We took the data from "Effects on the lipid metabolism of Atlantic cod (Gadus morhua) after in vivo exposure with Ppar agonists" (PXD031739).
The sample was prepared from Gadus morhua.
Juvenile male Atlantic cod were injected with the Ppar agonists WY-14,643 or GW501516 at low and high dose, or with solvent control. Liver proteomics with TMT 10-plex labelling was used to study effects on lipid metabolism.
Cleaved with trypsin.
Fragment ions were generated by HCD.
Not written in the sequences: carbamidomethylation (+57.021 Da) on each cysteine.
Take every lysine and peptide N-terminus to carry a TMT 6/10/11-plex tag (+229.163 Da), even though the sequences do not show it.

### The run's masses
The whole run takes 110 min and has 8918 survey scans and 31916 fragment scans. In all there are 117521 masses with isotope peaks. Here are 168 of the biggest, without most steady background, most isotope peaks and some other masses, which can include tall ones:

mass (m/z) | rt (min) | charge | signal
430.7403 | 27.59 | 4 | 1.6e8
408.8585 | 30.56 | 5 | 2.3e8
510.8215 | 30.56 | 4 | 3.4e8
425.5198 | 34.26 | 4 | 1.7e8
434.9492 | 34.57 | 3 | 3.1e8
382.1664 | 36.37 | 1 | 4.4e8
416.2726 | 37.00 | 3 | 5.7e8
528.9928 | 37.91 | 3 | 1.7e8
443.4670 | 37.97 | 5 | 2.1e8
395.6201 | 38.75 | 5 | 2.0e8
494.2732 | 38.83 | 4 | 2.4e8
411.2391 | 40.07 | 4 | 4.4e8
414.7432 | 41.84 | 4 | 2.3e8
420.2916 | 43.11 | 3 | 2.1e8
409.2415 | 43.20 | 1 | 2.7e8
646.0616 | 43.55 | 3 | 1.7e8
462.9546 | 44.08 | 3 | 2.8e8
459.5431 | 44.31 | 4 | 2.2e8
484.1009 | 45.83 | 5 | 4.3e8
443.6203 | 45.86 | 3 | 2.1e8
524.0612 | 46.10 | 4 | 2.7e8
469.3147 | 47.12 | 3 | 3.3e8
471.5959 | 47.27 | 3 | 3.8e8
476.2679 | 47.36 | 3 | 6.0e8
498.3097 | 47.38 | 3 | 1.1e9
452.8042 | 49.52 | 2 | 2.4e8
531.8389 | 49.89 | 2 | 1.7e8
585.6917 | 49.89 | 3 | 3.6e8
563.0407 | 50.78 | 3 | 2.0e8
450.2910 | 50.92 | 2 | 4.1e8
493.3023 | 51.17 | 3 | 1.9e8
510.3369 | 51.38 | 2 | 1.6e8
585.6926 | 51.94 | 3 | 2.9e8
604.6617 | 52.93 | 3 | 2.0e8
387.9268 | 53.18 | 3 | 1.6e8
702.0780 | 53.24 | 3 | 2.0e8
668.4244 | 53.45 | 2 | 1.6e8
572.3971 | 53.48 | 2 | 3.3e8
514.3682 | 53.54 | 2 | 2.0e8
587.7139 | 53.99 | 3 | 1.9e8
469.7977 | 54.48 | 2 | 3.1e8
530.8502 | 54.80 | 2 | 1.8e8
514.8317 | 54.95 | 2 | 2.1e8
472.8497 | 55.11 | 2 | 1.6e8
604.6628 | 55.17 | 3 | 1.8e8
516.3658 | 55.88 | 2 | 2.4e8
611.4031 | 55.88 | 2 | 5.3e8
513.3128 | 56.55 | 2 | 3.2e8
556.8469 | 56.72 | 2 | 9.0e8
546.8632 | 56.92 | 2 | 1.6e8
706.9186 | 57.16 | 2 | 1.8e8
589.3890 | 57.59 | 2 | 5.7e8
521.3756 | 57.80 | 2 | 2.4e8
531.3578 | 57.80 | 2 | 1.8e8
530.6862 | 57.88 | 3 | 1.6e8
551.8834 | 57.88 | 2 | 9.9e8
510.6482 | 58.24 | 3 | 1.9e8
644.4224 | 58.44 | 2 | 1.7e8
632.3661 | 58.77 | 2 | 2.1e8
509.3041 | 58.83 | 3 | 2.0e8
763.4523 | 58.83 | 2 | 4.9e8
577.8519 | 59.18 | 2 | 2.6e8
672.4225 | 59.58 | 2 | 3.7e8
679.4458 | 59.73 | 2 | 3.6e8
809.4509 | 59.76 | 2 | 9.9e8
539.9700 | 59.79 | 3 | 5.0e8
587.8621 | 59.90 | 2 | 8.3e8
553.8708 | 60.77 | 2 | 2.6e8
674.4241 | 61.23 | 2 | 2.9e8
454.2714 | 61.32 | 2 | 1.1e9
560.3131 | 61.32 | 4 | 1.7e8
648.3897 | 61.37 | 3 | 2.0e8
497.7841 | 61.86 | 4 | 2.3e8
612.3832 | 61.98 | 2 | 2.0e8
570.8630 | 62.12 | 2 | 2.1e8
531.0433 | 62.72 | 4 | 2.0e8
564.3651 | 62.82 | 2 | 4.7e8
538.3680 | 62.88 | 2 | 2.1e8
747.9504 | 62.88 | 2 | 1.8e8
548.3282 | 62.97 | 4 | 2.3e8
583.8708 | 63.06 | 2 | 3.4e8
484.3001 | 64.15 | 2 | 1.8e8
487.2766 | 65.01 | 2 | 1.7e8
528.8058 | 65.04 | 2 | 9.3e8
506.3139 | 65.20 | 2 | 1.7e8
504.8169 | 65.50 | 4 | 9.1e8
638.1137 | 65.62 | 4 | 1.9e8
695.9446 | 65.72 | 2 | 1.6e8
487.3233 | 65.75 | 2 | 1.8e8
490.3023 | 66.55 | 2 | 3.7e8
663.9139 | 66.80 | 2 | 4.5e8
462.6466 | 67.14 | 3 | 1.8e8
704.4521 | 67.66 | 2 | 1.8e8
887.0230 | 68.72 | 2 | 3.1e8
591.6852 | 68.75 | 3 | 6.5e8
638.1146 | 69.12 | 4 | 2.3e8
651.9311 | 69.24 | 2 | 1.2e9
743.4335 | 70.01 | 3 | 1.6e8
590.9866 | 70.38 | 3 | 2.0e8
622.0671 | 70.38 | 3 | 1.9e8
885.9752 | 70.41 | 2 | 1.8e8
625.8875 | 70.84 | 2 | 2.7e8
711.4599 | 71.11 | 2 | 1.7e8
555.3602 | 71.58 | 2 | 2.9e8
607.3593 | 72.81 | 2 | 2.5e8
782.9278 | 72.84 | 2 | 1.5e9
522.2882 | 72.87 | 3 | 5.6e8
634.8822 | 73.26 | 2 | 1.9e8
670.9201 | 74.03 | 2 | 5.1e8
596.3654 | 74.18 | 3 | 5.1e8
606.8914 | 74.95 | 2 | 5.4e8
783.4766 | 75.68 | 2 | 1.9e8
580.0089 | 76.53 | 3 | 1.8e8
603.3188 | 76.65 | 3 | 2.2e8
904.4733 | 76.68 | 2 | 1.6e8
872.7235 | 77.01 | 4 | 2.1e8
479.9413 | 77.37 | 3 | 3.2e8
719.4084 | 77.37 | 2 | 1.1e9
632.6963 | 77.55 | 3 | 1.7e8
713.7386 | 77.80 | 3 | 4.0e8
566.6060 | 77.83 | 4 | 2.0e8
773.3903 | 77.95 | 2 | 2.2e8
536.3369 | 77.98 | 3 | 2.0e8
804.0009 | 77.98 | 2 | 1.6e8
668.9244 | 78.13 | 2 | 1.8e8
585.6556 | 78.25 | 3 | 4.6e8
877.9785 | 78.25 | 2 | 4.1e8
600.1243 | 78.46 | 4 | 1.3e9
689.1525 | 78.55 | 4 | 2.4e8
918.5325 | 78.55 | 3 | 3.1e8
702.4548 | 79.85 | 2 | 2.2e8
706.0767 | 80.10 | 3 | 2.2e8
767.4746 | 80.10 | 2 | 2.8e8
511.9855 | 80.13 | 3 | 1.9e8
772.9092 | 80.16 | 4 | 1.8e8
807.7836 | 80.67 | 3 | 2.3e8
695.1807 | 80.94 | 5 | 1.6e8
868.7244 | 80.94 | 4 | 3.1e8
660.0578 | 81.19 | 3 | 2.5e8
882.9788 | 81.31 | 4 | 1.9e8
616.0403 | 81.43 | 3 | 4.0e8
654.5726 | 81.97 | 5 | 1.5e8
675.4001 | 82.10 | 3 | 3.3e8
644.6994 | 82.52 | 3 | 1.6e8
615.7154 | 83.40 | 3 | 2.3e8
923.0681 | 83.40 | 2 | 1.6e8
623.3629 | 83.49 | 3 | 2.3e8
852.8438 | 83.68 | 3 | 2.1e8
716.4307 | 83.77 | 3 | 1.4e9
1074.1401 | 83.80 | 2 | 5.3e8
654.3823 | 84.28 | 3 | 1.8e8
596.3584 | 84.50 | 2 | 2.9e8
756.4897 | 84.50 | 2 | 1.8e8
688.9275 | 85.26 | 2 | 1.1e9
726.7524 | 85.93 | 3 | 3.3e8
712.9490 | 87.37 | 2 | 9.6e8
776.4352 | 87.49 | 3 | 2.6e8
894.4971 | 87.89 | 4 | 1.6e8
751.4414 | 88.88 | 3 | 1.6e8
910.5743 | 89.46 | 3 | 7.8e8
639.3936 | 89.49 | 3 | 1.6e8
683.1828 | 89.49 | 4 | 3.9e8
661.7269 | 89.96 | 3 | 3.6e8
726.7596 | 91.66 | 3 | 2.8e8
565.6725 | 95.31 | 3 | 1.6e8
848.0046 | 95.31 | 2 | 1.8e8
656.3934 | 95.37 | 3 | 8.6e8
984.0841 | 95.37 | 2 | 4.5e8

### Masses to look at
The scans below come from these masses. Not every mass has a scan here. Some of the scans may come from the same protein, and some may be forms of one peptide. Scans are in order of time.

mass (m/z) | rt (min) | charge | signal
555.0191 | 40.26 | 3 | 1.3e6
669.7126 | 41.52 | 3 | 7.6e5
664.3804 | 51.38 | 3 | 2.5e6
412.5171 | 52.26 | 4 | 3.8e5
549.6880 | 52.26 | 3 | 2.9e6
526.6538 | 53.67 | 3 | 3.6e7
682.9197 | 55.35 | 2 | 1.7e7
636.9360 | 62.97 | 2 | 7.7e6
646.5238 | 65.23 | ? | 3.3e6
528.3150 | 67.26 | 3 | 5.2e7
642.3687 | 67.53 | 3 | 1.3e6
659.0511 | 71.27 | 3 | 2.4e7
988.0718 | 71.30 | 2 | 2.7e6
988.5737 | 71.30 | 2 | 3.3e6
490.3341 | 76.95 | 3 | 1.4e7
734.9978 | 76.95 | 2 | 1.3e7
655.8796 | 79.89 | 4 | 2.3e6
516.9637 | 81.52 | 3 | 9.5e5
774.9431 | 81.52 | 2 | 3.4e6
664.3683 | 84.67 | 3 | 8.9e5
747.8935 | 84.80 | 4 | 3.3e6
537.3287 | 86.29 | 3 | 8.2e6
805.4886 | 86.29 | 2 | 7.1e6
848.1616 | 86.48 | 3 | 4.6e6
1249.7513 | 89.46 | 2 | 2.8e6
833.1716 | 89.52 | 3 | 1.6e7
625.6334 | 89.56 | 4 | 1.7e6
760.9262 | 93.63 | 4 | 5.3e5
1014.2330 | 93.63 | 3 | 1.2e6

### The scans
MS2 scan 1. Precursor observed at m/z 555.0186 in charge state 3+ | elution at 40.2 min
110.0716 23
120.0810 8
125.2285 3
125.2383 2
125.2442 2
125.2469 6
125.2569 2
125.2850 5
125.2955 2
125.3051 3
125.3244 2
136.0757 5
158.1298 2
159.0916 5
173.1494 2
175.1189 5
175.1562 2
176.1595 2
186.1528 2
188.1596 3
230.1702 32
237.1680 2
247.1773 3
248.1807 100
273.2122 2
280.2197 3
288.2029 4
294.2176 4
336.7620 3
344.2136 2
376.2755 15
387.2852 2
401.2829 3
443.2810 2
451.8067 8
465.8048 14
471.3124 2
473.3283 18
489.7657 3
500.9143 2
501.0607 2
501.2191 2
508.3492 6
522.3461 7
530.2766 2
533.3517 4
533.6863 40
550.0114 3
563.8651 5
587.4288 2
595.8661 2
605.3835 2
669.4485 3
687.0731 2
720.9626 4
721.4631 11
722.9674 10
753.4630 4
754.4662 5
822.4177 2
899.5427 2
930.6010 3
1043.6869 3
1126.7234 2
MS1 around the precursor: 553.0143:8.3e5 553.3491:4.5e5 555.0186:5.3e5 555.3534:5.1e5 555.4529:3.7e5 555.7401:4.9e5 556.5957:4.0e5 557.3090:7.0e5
Assignments:
  533.69 prec-CH4SO 3+
  230.17 whole tag
  473.33 y2
  376.28 y1
  465.80 b4 2+
  522.35 b5 2+
  294.22 b1 2+
  930.60 b4
  1043.69 b5
  401.28 b3 2+
  669.45 y4-CH4SO
  237.17 y2 2+
  587.43 b1
  1126.72 b6-CH4SO
  899.54 y6-CH4SO
  595.87 b6 2+
Peptide: KITELM[Oxidation]PK (prob. 0.99)
From: Mesencephalic astrocyte-derived neurotrophic factor (manf, A0A8C4YYR9)

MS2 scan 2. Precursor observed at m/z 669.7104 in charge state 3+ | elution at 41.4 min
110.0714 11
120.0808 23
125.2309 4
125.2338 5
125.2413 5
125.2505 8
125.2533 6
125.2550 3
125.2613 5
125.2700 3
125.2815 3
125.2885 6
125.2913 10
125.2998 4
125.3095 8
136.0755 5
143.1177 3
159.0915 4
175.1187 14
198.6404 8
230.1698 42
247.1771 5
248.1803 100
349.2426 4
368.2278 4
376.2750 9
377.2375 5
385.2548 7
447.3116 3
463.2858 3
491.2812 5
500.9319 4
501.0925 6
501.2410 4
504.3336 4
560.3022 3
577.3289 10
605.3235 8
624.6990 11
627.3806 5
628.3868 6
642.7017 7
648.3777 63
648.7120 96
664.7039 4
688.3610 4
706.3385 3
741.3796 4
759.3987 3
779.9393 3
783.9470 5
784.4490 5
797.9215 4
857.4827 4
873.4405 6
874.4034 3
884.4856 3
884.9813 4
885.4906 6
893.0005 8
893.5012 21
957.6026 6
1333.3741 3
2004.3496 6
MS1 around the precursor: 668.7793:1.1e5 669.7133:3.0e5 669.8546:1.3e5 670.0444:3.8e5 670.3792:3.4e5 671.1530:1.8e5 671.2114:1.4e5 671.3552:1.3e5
Assignments:
  648.71 prec-CH4SO 3+ M+1
  648.38 prec-CH4SO 3+
  230.17 whole tag
  120.08 imm. F
  175.12 y1
  577.33 a3
  605.32 b3
  385.25 y3
  957.60 y6
  873.44 b6-CH4SO
  628.39 y9 2+
  491.28 b2
  377.24 b1
  368.23 y3-NH3
  688.36 b4-CH4SO
  349.24 a1
  759.40 b5-CH4SO
  463.29 a2
Peptide: FNNM[Oxidation]ANINTKPLR (prob. 0.90)
From: Apolipoprotein Bb, tandem duplicate 1 (A0A8C5B269)

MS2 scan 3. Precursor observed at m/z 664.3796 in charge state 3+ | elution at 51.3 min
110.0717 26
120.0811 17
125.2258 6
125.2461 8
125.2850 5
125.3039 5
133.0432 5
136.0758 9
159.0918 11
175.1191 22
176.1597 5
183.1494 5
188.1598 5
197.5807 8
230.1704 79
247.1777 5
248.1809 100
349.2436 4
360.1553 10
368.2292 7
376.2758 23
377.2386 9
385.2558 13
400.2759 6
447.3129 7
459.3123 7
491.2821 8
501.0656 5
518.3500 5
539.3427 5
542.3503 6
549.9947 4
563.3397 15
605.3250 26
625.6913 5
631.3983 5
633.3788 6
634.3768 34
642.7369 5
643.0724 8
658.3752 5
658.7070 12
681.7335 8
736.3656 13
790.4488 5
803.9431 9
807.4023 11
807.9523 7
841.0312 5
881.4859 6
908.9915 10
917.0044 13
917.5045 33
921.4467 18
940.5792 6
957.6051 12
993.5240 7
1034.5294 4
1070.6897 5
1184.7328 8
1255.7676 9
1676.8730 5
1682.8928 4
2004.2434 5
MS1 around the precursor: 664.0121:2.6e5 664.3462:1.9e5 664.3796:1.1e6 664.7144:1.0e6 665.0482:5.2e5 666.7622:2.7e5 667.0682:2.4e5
Against scan 2, the neutral mass is about 15.99 Da lighter. The peaks in common include that scan's b1, b2, b3, y1, y3 and y6.
Assignments:
  230.17 whole tag
  605.33 b3
  175.12 y1
  921.45 b6
  120.08 imm. F
  385.26 y3
  736.37 b4
  957.61 y6
  658.71 prec-NH3 3+
  807.40 b5
  377.24 b1
  1255.77 y9
  803.94 b10 2+
  491.28 b2
  1184.73 y8
  807.95 y12 2+
  368.23 y3-NH3
  940.58 y6-NH3
  658.38 prec-H2O 3+
  1070.69 y7
  349.24 a1
  1034.53 b7
Peptide: FNNMANINTKPLR (prob. 0.99)
From: Apolipoprotein Bb, tandem duplicate 1 (A0A8C5B269)

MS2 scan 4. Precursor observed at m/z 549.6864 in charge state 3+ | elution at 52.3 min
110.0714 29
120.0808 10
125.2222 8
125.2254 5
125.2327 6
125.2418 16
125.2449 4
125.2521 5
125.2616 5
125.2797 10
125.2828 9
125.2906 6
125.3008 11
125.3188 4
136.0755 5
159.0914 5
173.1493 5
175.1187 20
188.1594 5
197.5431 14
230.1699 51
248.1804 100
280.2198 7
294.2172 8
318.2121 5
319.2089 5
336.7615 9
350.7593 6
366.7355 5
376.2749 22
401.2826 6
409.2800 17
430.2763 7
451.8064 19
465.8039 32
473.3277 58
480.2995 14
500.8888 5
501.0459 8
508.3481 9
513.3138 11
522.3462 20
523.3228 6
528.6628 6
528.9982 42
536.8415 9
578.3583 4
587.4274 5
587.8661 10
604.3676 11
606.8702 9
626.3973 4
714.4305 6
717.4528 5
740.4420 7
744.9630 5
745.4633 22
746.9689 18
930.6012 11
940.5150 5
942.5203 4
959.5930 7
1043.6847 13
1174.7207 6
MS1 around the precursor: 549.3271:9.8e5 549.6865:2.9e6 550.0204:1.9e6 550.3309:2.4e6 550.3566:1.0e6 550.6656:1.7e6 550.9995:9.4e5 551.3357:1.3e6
Compared with scan 1, this peptide measures about 16.00 Da lighter. Shared peaks include scan 1's b1 2+, b3 2+, b4, b4 2+, b5, b5 2+, y1 and y2. Shifted by that mass, divided by the ion's charge: that scan's b6 2+ to 587.87.
Assignments:
  473.33 y2
  230.17 whole tag
  465.80 b4 2+
  376.27 y1
  522.35 b5 2+
  1043.68 b5
  930.60 b4
  604.37 y3
  587.87 b6 2+
  294.22 b1 2+
  401.28 b3 2+
  350.76 b2 2+
  1174.72 b6
  717.45 y4
  587.43 b1
Peptide: KITELMPK (prob. 0.99)
From: Mesencephalic astrocyte-derived neurotrophic factor (manf, A0A8C4YYR9)

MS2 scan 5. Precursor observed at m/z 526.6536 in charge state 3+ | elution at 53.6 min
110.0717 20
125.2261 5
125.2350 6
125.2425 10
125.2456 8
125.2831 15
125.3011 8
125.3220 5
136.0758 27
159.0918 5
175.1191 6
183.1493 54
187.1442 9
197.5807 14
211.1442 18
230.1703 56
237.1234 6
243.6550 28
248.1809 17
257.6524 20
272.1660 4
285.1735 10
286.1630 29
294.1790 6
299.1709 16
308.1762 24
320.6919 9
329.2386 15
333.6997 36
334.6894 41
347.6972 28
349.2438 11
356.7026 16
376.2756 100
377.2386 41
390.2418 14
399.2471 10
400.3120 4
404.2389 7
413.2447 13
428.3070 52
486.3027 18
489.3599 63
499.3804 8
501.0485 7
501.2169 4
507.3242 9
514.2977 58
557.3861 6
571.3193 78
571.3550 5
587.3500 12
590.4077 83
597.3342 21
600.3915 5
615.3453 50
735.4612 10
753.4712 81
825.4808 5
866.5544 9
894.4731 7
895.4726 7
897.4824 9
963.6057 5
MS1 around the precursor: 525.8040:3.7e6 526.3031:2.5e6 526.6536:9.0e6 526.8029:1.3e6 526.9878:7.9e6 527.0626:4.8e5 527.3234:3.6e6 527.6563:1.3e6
Assignments:
  376.28 y1
  590.41 y3
  753.47 y4
  489.36 y2
  514.30 b2
  230.17 whole tag
  183.15 int PI-CO
  615.35 b3
  377.24 b1
  347.70 b4-H2O 2+
  136.08 imm. Y
  308.18 b3 2+
  597.33 b3-H2O
  110.07 imm. H
  257.65 b2 2+
  486.30 a2
  211.14 int PI
  356.70 b4 2+
  299.17 b3-H2O 2+
  413.24 b5 2+
  587.35 a3
  349.24 a1
  735.46 y4-H2O
  866.55 y5
  404.24 b5-H2O 2+
  825.48 b5
  963.61 y6
Peptide: FHTPIYTIK (prob. 0.99)
From: Apolipoprotein Bb, tandem duplicate 1 (A0A8C5B269)

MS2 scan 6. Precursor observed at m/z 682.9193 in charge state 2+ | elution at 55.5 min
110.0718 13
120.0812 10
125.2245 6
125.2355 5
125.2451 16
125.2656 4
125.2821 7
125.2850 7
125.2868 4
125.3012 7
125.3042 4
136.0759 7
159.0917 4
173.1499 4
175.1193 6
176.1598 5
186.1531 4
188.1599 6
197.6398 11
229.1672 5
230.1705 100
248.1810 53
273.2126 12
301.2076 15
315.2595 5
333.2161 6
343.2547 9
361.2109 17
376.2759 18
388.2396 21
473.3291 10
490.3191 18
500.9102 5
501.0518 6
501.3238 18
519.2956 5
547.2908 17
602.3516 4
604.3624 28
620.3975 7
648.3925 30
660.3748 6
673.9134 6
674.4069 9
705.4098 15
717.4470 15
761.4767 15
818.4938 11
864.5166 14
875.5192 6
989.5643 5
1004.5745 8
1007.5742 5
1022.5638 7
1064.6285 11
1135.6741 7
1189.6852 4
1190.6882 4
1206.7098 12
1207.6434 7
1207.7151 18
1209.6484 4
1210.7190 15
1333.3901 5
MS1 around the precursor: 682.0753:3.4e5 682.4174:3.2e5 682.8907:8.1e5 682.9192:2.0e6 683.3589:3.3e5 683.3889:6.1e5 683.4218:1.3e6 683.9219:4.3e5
Assignments:
  230.17 whole tag
  648.39 b4
  604.36 y3
  388.24 b2
  376.28 y1
  501.32 b3
  490.32 y2
  301.21 b1
  761.48 b5
  717.45 y4
  864.52 y5
  273.21 a1
  1064.63 y7
  120.08 imm. F
  473.33 a3
  674.41 prec-NH3 2+
  620.40 a4
  875.52 b6
  673.91 prec-H2O 2+
  989.56 b7
Peptide: ASLFINNK (prob. 0.99)
From: Apolipoprotein Bb, tandem duplicate 1 (A0A8C5B269)

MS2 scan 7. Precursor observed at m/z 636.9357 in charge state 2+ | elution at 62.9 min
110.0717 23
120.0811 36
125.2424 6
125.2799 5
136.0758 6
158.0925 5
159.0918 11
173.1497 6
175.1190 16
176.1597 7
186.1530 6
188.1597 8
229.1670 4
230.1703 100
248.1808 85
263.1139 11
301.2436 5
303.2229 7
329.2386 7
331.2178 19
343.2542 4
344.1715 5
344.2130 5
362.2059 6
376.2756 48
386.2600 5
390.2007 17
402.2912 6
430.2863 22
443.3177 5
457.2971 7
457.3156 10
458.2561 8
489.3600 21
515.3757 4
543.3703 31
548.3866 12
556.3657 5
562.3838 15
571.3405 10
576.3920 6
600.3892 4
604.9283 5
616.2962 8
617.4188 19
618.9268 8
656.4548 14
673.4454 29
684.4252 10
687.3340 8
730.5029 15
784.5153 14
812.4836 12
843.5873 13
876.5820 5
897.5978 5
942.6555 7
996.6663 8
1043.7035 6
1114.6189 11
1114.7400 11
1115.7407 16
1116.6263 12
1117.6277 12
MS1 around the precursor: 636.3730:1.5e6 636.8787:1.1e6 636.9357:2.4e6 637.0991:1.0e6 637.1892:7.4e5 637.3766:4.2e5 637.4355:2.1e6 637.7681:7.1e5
Assignments:
  230.17 whole tag
  376.28 y1
  543.37 b3
  430.29 b2
  489.36 y2
  331.22 b1
  617.42 y3
  730.50 y4
  656.45 b4
  784.52 b5
  843.59 y5
  303.22 a1
  942.66 y6
  402.29 a2
  897.60 b6
  515.38 a3
  600.39 y3-NH3
Peptide: TVLIQLK (prob. 0.99)
From: Apolipoprotein Bb, tandem duplicate 1 (A0A8C5B269)

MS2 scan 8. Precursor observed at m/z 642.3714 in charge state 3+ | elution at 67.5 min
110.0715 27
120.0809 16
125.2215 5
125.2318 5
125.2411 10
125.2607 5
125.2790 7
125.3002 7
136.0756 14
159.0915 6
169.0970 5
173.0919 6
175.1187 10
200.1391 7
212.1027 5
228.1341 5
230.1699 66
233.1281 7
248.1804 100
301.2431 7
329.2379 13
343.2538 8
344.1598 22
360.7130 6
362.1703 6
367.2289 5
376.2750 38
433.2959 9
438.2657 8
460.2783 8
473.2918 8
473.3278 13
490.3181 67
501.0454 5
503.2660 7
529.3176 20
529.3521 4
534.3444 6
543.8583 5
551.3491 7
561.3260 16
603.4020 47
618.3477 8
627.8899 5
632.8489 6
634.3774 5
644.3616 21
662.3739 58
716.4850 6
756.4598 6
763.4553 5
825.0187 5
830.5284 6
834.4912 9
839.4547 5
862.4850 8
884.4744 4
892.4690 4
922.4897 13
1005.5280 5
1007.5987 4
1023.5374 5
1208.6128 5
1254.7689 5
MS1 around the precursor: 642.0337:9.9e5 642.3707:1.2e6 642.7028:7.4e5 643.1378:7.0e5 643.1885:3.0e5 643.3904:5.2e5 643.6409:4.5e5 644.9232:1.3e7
Assignments:
  490.32 y2
  230.17 whole tag
  662.37 b4
  603.40 y3
  376.28 y1
  344.16 int TPY-H2O
  644.36 b4-H2O
  561.33 b3
  136.08 imm. Y
  922.49 b6
  329.24 b1
  460.28 b2
  473.29 y2-NH3
  301.24 a1
  830.53 y5
  716.49 y4
  362.17 int TPY
  1005.53 b7-H2O
  1208.61 b9
  1023.54 b7
  634.38 a4
Peptide: VMTTPYTANLINK with an M+1 precursor (prob. 0.99)
From: Apolipoprotein Bb, tandem duplicate 1 (A0A8C5B269)

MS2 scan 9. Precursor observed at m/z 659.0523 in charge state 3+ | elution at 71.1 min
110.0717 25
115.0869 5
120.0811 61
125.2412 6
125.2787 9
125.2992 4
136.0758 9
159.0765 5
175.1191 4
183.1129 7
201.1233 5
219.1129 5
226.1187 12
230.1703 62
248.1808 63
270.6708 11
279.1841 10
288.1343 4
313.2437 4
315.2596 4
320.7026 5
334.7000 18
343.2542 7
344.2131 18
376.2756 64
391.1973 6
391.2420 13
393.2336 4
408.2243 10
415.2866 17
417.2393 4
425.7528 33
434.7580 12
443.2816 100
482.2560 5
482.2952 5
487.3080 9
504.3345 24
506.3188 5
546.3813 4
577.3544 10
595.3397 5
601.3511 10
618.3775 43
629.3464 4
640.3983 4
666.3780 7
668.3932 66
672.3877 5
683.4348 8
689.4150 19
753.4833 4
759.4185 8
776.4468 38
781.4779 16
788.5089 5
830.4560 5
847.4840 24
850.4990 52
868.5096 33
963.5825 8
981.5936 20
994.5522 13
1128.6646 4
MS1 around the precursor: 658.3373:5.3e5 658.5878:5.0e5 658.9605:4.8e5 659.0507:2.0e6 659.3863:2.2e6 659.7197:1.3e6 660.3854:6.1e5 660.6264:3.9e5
Assignments:
  443.28 b2
  668.39 b4
  376.28 y1
  230.17 whole tag
  120.08 imm. F
  850.50 b6-H2O
  618.38 y3
  776.45 y5
  868.51 b6
  504.33 y2
  847.48 y6
  981.59 b7
  689.42 y4
  344.21 b1
  415.29 a2
  781.48 b5
  994.55 y7
  226.12 int PQ
  601.35 y3-NH3
  487.31 y2-NH3
  759.42 y5-NH3
  963.58 b7-H2O
  183.11 int LS-H2O
  159.08 int AS
  830.46 y6-NH3
  219.11 int FA
  672.39 y4-NH3
  201.12 int LS
  1128.66 b8
  640.40 a4
  753.48 a5
Peptide: NVPQLSLFASANQK (prob. 0.99)
From: Apolipoprotein Bb, tandem duplicate 1 (A0A8C5B269)

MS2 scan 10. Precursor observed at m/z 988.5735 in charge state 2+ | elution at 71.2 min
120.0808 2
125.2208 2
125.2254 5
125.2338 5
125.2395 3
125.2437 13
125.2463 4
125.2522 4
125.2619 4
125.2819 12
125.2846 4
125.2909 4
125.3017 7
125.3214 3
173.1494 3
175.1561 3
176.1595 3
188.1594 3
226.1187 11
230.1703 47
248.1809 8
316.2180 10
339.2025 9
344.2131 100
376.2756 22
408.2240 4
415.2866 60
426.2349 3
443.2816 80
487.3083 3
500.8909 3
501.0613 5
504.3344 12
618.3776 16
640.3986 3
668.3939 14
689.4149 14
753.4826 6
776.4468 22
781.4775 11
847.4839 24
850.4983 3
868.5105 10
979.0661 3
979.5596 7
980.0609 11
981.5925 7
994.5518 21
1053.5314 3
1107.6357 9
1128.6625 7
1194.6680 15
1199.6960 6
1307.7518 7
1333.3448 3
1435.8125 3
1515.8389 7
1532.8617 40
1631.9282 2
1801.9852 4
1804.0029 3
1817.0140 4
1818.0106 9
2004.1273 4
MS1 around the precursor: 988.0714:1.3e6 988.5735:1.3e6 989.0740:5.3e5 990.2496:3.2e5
Assignments:
  344.21 b1
  443.28 b2
  415.29 a2
  230.17 whole tag
  1532.86 y12
  847.48 y6
  776.45 y5
  376.28 y1
  994.55 y7
  618.38 y3
  1194.67 y9
  689.41 y4
  668.39 b4
  504.33 y2
  980.06 prec-NH3 2+ M+1
  226.12 int PQ
  781.48 b5
  868.51 b6
  316.22 a1
  1107.64 y8
  339.20 int PQL
  1307.75 y10
  1128.66 b8
  1515.84 y12-NH3
  979.56 prec-NH3 2+
  981.59 b7
  753.48 a5
  1199.70 b9
  640.40 a4
  487.31 y2-NH3
  979.07 prec-H2O 2+
  850.50 b6-H2O
  1435.81 y11
  426.23 int PQLS
  120.08 imm. F
  1631.93 y13
Peptide: NVPQLSLFASANQK with an M+1 precursor (prob. 0.99)
From: Apolipoprotein Bb, tandem duplicate 1 (A0A8C5B269)

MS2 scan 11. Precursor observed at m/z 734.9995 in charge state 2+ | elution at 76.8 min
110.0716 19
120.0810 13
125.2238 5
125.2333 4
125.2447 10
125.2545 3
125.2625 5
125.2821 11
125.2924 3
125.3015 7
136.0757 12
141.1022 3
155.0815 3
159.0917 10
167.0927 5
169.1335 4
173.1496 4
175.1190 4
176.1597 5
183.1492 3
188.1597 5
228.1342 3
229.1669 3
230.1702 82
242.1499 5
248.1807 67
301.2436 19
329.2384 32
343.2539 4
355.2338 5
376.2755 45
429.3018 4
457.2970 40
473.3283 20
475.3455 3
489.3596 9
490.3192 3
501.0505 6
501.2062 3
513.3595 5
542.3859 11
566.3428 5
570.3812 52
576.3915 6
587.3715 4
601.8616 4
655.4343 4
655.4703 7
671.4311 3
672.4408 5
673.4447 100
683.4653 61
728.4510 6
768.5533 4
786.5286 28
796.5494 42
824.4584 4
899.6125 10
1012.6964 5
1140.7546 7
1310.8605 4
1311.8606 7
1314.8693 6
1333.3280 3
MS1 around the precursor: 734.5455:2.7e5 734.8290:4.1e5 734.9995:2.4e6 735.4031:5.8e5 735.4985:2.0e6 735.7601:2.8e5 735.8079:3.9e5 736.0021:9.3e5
Assignments:
  673.44 y4
  230.17 whole tag
  683.47 b4
  570.38 b3
  376.28 y1
  796.55 b5
  457.30 b2
  329.24 b1
  786.53 y5
  301.24 a1
  542.39 a3
  899.61 y6
  489.36 y2
  655.47 a4
  1140.75 y8
  576.39 y3
  242.15 int QL
  355.23 int QLI
  1012.70 y7
  429.30 a2
  768.55 a5
  655.43 y4-H2O
Peptide: VQLIIPSIK (prob. 0.99)
From: Apolipoprotein Bb, tandem duplicate 1 (A0A8C5B269)

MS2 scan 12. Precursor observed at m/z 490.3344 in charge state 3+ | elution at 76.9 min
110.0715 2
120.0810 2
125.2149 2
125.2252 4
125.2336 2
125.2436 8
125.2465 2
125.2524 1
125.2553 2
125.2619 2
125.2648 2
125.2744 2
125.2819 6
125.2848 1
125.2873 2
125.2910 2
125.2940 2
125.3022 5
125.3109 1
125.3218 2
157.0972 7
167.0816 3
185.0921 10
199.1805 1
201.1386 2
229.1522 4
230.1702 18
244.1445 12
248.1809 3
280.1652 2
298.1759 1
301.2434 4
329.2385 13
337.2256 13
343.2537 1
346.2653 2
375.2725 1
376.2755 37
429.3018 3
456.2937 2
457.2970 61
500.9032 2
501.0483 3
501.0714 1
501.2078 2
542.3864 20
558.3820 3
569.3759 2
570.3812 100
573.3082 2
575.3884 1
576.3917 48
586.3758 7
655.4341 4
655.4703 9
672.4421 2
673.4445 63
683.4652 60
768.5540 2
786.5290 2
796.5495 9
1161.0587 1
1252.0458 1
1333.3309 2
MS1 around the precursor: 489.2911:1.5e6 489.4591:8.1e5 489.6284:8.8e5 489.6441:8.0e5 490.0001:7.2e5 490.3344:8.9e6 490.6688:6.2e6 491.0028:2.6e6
Same neutral mass as scan 11, at another charge and at about the same time. Shared peaks include that scan's b2, b3, b4, b5, y1, y3, y4 and y5.
Assignments:
  570.38 b3
  673.44 y4
  457.30 b2
  683.47 b4
  576.39 y3
  376.28 y1
  542.39 a3
  230.17 whole tag
  329.24 b1
  337.23 y4 2+
  185.09 int PS
  796.55 b5
  655.47 a4
  157.10 int PS-CO
  655.43 y4-H2O
  301.24 a1
  558.38 y3-H2O
  429.30 a2
  167.08 int PS-H2O
  786.53 y5
  280.17 int IPS-H2O
  768.55 a5
  298.18 int IPS
Peptide: VQLIIPSIK (prob. 0.99)
From: Apolipoprotein Bb, tandem duplicate 1 (A0A8C5B269)

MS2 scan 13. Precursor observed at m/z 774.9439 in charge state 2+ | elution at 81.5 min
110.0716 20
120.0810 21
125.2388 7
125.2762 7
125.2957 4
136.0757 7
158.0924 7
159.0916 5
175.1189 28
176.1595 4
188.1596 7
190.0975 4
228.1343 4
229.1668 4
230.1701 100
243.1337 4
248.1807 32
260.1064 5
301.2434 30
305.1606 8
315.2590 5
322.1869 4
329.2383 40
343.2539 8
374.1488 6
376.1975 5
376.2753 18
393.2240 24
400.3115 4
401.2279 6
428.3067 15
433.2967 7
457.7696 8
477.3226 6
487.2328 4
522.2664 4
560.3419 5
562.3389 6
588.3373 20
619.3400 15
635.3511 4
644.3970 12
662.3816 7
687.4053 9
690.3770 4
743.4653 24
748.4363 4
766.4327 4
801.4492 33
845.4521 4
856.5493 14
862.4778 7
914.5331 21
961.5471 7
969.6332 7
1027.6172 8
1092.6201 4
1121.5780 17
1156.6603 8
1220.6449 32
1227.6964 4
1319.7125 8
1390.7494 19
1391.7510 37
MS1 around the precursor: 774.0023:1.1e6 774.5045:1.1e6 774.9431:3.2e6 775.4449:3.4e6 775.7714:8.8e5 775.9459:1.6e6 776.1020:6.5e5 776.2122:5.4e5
Assignments:
  230.17 whole tag
  329.24 b1
  801.45 b5
  1220.64 y10
  301.24 a1
  175.12 y1
  393.22 y3
  120.08 imm. F
  914.53 b6
  588.34 b3
  1121.58 y9
  428.31 b2
  687.41 b4
  1156.66 b8
  1027.62 b7
  305.16 y2-NH3
  862.48 y7
  158.09 y1-NH3
  961.55 y8
  374.15 int CVN
  260.11 int VC
  560.34 a3
  376.20 y3-NH3
  487.23 int CVNL
  228.13 int NL
  322.19 y2
  748.44 y6
  845.45 y7-NH3
  635.35 y5
  243.13 int LE
  400.31 a2
  1227.70 b9
  766.43 prec-NH3 2+
  522.27 y4
Peptide: VVCVNLLEAFR (prob. 0.99)
From: Apolipoprotein Bb, tandem duplicate 1 (A0A8C5B269)

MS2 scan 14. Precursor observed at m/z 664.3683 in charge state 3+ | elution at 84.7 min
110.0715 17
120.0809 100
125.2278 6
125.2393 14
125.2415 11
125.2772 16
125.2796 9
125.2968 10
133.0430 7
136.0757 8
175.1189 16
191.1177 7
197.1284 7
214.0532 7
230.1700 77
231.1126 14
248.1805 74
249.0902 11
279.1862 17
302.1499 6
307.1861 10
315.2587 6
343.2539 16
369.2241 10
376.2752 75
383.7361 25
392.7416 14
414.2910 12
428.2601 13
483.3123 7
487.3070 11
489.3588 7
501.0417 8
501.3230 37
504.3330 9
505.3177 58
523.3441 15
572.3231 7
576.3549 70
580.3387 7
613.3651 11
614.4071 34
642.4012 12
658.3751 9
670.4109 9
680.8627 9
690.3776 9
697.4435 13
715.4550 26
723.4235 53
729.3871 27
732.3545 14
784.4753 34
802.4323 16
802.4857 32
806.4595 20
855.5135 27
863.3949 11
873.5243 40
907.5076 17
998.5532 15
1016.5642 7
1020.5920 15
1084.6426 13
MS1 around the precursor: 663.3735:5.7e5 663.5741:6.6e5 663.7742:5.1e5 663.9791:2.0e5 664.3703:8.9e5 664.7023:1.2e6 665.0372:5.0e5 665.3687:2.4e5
Assignments:
  120.08 imm. F
  230.17 whole tag
  376.28 y1
  576.35 y3
  505.32 y2
  723.42 y4
  873.52 b7
  501.32 b3
  614.41 b4
  784.48 b6-H2O
  802.49 b6
  855.51 b7-H2O
  715.46 b5
  806.46 y5-CH4SO
  907.51 y6-CH4SO
  343.25 b1
  1020.59 b8
  697.44 b5-H2O
  414.29 b2
  487.31 y2-H2O
  249.09 int TM[Oxidation]
  483.31 b3-H2O
  315.26 a1
Peptide: LASITSAFTM[Oxidation]FAEK (prob. 0.99)
From: Apolipoprotein Bb, tandem duplicate 1 (A0A8C5B269)

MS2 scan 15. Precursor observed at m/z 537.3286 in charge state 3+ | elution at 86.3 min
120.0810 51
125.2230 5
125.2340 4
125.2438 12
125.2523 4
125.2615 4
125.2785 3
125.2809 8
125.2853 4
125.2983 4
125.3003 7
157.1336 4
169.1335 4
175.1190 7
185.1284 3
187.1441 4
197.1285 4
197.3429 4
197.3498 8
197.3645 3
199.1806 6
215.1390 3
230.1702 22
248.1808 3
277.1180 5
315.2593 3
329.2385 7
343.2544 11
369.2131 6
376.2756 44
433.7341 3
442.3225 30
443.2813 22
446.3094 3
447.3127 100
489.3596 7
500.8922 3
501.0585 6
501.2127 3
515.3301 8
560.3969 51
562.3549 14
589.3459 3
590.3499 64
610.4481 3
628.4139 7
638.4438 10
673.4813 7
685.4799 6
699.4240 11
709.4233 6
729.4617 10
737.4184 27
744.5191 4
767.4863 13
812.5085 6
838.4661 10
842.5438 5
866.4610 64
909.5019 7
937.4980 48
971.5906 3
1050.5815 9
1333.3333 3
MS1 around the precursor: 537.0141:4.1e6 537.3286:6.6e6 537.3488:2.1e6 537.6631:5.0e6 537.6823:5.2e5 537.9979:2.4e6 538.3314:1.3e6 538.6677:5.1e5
Assignments:
  447.31 y2
  866.46 b5
  590.35 b3
  560.40 y3
  120.08 imm. F
  937.50 b6
  376.28 y1
  737.42 b4
  443.28 b2
  230.17 whole tag
  562.35 a3
  838.47 a5
  1050.58 b7
  329.24 b1
  673.48 y4
  909.50 a6
  709.42 a4
  277.12 int FE
  744.52 y5
  157.13 int AL-CO
  185.13 int AL
Peptide: VNFFEALIAK (prob. 0.99)
From: Apolipoprotein Bb, tandem duplicate 1 (A0A8C5B269)
Looks chimeric with: IVPVEITINLLR/3 at m/z 537.01, with y1 175.12, b2 442.32, y4 515.33, y5 628.41, b4 638.44, y6 729.46, b5 767.49, y7 842.54, y8 971.59

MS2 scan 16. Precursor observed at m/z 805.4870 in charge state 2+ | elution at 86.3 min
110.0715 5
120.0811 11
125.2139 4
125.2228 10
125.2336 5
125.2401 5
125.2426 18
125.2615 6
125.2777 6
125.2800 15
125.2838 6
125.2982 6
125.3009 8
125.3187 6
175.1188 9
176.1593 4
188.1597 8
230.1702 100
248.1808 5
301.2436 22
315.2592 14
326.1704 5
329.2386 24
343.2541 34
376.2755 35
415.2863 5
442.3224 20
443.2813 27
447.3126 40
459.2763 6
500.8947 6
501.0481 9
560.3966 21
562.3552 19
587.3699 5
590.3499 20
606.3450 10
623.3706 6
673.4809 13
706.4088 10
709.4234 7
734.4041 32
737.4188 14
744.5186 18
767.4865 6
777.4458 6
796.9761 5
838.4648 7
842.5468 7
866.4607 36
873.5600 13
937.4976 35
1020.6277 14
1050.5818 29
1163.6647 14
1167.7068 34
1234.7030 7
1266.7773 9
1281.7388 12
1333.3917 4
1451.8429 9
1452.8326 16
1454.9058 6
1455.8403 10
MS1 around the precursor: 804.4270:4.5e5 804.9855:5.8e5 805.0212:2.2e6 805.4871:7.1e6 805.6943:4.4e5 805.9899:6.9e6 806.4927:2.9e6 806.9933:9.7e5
Same neutral mass as scan 15, at another charge and at about the same time. Recurring here: scan 15's b5, b6, b7, y1, y2, y3, y4 and y5.
Assignments:
  230.17 whole tag
  447.31 y2
  866.46 b5
  376.28 y1
  937.50 b6
  1167.71 y8
  1050.58 b7
  443.28 b2
  329.24 b1
  301.24 a1
  560.40 y3
  590.35 b3
  562.36 a3
  744.52 y5
  1020.63 y7
  1163.66 b8
  737.42 b4
  873.56 y6
  673.48 y4
  1281.74 y9
  120.08 imm. F
  1234.70 b9
  709.42 a4
  838.46 a5
  796.98 prec-NH3 2+
  415.29 a2
Peptide: VNFFEALIAK (prob. 0.99)
From: Apolipoprotein Bb, tandem duplicate 1 (A0A8C5B269)

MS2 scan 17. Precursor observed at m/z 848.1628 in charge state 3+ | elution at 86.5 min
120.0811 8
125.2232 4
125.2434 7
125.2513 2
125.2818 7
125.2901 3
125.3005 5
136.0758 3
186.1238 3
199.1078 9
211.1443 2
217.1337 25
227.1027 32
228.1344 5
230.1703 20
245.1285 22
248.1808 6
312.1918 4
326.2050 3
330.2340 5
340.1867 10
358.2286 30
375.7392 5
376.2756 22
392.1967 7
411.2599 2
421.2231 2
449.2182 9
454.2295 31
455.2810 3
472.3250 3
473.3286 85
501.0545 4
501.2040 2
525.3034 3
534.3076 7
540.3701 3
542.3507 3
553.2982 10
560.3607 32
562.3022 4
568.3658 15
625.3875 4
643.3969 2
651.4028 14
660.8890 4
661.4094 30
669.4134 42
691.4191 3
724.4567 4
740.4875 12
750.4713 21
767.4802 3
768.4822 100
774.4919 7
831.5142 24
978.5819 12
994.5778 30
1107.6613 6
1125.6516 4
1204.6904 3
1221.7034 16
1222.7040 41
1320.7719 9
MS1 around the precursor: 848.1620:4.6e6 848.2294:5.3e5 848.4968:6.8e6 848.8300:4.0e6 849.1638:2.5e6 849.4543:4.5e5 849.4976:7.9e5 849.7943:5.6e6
Assignments:
  768.48 b5
  473.33 y2
  669.41 b4
  1222.70 y9
  227.10 int PE
  560.36 y3
  454.23 int PEIN
  661.41 y4
  994.58 b7
  358.23 b1
  217.13 int PF-CO
  831.51 y6
  245.13 int PF
  376.28 y1
  750.47 b5-H2O
  230.17 whole tag
  1221.70 b9
  568.37 b3
  651.40 b4-H2O
  740.49 a5
  978.58 y7
  553.30 int PEINV
  340.19 int PEI
  449.22 int PFFG
  199.11 int PE-CO
  1320.77 b10
  120.08 imm. F
  774.49 y5
  392.20 int PFF
  1107.66 b8
  228.13 int IN
  330.23 a1
  312.19 int PIT
  562.30 int PFFGL
  1125.65 y8
  540.37 a3
  455.28 b2
  542.35 y3-H2O
  211.14 int PI
  411.26 int PITV
  643.40 y4-H2O
Peptide: QPITVPEINVPFFGLTSPK (prob. 0.99)
From: Apolipoprotein Bb, tandem duplicate 1 (A0A8C5B269)

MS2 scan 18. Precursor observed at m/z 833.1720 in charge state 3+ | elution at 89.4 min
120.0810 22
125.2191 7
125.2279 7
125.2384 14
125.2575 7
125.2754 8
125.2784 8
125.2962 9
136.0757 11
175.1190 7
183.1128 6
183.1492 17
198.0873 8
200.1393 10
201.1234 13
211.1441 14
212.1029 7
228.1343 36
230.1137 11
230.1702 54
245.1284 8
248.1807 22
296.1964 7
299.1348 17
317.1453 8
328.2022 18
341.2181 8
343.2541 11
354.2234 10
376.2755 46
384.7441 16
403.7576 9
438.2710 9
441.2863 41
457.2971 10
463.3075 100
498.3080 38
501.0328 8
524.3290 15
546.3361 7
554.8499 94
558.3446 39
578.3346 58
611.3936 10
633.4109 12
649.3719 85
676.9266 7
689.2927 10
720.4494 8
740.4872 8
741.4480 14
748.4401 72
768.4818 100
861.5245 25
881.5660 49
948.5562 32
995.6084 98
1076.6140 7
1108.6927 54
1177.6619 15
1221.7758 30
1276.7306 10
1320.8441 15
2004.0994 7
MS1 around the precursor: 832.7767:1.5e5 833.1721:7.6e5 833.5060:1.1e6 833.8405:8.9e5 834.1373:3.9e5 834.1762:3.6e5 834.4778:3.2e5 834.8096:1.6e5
Assignments:
  463.31 y2
  768.48 b5
  995.61 b7
  649.37 y4
  748.44 y5
  578.33 y3
  1108.69 b8
  230.17 whole tag
  881.57 b6
  376.28 y1
  558.34 b3
  228.13 int LN
  948.56 y7
  1221.78 b9
  861.52 y6
  299.13 int TQS-H2O
  183.15 int PI-CO
  1177.66 y9
  1320.84 b10
  211.14 int PI
  201.12 int VT
  230.11 int TQ
  343.25 b1
  200.14 int LN-CO
  1276.73 y10
  457.30 b2
  438.27 int PILN
  341.22 int ILN
  317.15 int TQS
  740.49 a5
  1076.61 y8
  212.10 int TQ-H2O
  183.11 int VT-H2O
Peptide: INTPILNLIVTQSLVADSK (prob. 0.99)
From: Apolipoprotein Bb, tandem duplicate 1 (A0A8C5B269)

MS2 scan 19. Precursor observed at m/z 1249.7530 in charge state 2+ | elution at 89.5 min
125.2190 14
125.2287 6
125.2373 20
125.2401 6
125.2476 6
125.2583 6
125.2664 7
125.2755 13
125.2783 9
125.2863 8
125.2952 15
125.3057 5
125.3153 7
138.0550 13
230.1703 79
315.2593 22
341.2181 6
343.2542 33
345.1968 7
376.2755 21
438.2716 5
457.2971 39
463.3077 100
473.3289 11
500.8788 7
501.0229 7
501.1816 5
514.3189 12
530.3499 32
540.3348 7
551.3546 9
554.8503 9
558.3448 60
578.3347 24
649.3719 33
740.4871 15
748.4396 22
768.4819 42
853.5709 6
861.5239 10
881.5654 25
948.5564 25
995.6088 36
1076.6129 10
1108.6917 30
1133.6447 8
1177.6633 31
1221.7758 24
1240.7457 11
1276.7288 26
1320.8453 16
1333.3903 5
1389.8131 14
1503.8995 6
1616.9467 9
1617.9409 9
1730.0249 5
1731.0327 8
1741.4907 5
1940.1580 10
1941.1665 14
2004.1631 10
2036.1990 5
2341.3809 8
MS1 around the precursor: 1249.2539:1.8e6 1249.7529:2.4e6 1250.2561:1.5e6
Assignments:
  463.31 y2
  230.17 whole tag
  558.34 b3
  768.48 b5
  457.30 b2
  995.61 b7
  343.25 b1
  649.37 y4
  530.35 a3
  1177.66 y9
  1108.69 b8
  1276.73 y10
  881.57 b6
  948.56 y7
  578.33 y3
  1221.78 b9
  315.26 a1
  748.44 y5
  376.28 y1
  1320.85 b10
  740.49 a5
  1941.17 y16 M+1
  1389.81 y11
  1240.75 prec-NH3 2+
  861.52 y6
  1940.16 y16
  1076.61 y8
  551.35 int PILNL
  1617.94 y13 M+1
  1616.95 y13
  1731.03 y14 M+1
  540.33 b3-H2O
  341.22 int ILN
  853.57 a6
  438.27 int PILN
  1730.02 y14
Peptide: INTPILNLIVTQSLVADSK with an M+1 precursor (prob. 0.99)
From: Apolipoprotein Bb, tandem duplicate 1 (A0A8C5B269)

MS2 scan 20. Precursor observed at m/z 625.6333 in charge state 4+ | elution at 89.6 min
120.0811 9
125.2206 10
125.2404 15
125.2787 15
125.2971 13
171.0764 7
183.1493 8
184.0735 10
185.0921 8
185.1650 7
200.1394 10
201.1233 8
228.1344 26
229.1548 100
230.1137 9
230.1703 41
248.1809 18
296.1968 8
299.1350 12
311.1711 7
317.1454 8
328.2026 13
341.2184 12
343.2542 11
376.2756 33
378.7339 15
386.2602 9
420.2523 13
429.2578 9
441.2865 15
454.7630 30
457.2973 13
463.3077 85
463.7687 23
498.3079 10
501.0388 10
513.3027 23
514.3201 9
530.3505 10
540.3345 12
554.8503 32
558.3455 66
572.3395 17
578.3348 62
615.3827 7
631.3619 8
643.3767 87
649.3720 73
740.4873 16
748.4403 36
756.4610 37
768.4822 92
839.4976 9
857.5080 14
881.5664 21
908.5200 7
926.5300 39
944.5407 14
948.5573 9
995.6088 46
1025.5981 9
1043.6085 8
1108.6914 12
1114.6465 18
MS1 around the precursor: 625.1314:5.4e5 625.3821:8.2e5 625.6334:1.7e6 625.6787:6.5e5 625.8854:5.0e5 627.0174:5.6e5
Assignments:
  768.48 b5
  463.31 y2
  649.37 y4
  558.35 b3
  578.33 y3
  995.61 b7
  230.17 whole tag
  748.44 y5
  376.28 y1
  228.13 int LN
  881.57 b6
  740.49 a5
  457.30 b2
  341.22 int ILN
  299.14 int TQS-H2O
  540.33 b3-H2O
  1108.69 b8
  343.25 b1
  200.14 int LN-CO
  530.35 a3
  230.11 int TQ
  948.56 y7
  631.36 y4-H2O
  317.15 int TQS
  201.12 int VT
Peptide: INTPILNLIVTQSLVADSK with an M+2 precursor (prob. 0.99)
From: Apolipoprotein Bb, tandem duplicate 1 (A0A8C5B269)

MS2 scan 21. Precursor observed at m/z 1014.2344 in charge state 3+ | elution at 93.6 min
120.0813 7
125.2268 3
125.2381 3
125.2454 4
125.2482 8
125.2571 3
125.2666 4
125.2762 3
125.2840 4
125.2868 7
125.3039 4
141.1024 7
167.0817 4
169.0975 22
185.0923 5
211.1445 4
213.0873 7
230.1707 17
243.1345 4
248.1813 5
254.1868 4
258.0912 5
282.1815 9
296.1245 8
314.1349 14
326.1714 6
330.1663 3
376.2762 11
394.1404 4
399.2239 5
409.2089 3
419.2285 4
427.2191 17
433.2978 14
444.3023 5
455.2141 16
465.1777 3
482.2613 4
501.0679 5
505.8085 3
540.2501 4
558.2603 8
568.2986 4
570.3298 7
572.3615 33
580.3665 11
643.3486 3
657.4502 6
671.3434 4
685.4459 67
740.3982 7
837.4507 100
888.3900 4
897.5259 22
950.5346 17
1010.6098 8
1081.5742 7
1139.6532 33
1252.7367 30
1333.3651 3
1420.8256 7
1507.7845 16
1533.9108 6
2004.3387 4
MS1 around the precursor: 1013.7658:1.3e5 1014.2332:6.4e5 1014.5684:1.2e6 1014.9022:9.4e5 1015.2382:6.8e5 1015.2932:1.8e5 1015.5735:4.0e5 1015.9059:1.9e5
Assignments:
  837.45 y5
  685.45 b4
  1139.65 b8
  572.36 b3
  1252.74 b9
  169.10 int PA
  897.53 b6
  950.53 y6
  230.17 whole tag
  427.22 int IPSE
  1507.78 y11
  455.21 int PDLE
  433.30 y2
  314.13 int PSE
  580.37 y3
  376.28 y1
  282.18 int LPA
  296.12 int PSE-H2O
  1010.61 b7
  558.26 int PSELM
  141.10 int PA-CO
  1081.57 y7
  1420.83 b11
  740.40 y4
  120.08 imm. F
  213.09 int PD
  657.45 a4
  1533.91 b12
  326.17 int IPD
  444.30 b2
  258.09 int PC
  185.09 int PS
  211.14 int IP
  167.08 int PS-H2O
  671.34 int PSELML
  243.13 int LE
  419.23 y5 2+
  568.30 int PDLEL
  330.17 int SEL
Peptide: TLQIPDLELPAIPSELMLPCFGK (prob. 0.99)
From: Apolipoprotein Bb, tandem duplicate 1 (A0A8C5B269)

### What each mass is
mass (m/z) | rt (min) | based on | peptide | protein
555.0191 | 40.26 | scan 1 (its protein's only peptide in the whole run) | KITELM[Oxidation]PK | manf (rests on one peptide)
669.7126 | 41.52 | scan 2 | FNNM[Oxidation]ANINTKPLR | Apolipoprotein Bb, tandem duplicate 1 (A0A8C5B269)
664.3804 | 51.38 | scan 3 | FNNMANINTKPLR | Apolipoprotein Bb, tandem duplicate 1 (A0A8C5B269)
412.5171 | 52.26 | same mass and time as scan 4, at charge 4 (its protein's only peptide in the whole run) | KITELMPK | manf (rests on one peptide)
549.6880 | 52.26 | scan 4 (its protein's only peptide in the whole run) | KITELMPK | manf (rests on one peptide)
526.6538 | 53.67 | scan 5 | FHTPIYTIK | Apolipoprotein Bb, tandem duplicate 1 (A0A8C5B269)
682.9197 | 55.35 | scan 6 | ASLFINNK | Apolipoprotein Bb, tandem duplicate 1 (A0A8C5B269)
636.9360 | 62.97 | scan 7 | TVLIQLK | Apolipoprotein Bb, tandem duplicate 1 (A0A8C5B269)
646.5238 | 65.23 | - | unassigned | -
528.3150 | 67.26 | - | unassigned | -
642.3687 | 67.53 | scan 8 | VMTTPYTANLINK with an M+1 precursor | Apolipoprotein Bb, tandem duplicate 1 (A0A8C5B269)
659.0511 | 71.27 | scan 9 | NVPQLSLFASANQK | Apolipoprotein Bb, tandem duplicate 1 (A0A8C5B269)
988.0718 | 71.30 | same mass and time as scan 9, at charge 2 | NVPQLSLFASANQK | Apolipoprotein Bb, tandem duplicate 1 (A0A8C5B269)
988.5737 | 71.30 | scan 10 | NVPQLSLFASANQK with an M+1 precursor | Apolipoprotein Bb, tandem duplicate 1 (A0A8C5B269)
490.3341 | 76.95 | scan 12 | VQLIIPSIK | Apolipoprotein Bb, tandem duplicate 1 (A0A8C5B269)
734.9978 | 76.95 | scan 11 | VQLIIPSIK | Apolipoprotein Bb, tandem duplicate 1 (A0A8C5B269)
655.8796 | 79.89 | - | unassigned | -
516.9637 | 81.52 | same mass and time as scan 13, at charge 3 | VVCVNLLEAFR | Apolipoprotein Bb, tandem duplicate 1 (A0A8C5B269)
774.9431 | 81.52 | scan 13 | VVCVNLLEAFR | Apolipoprotein Bb, tandem duplicate 1 (A0A8C5B269)
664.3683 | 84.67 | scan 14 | LASITSAFTM[Oxidation]FAEK | Apolipoprotein Bb, tandem duplicate 1 (A0A8C5B269)
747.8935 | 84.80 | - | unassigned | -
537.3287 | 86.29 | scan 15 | VNFFEALIAK | Apolipoprotein Bb, tandem duplicate 1 (A0A8C5B269)
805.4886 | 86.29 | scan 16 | VNFFEALIAK | Apolipoprotein Bb, tandem duplicate 1 (A0A8C5B269)
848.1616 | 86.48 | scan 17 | QPITVPEINVPFFGLTSPK | Apolipoprotein Bb, tandem duplicate 1 (A0A8C5B269)
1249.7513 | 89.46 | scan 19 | INTPILNLIVTQSLVADSK with an M+1 precursor | Apolipoprotein Bb, tandem duplicate 1 (A0A8C5B269)
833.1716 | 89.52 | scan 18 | INTPILNLIVTQSLVADSK | Apolipoprotein Bb, tandem duplicate 1 (A0A8C5B269)
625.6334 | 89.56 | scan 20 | INTPILNLIVTQSLVADSK with an M+2 precursor | Apolipoprotein Bb, tandem duplicate 1 (A0A8C5B269)
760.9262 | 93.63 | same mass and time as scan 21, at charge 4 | TLQIPDLELPAIPSELMLPCFGK | Apolipoprotein Bb, tandem duplicate 1 (A0A8C5B269)
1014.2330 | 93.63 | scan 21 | TLQIPDLELPAIPSELMLPCFGK | Apolipoprotein Bb, tandem duplicate 1 (A0A8C5B269)

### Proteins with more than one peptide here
- Scans 2, 3, 5, 6, 7, 8, 9, 10, 11, 12, 13, 14, 15, 16, 17, 18, 19, 20 and 21: 13 peptides of Apolipoprotein Bb, tandem duplicate 1 (A0A8C5B269). These scans cover residues 1076-1089, 1098-1106, 1631-1638, 1956-1966, 2350-2356, 2554-2576, 2583-2591, 2682-2694, 2873-2882, 3111-3129, 3509-3522, 3798-3810 and 4567-4585 of its 4804 residues.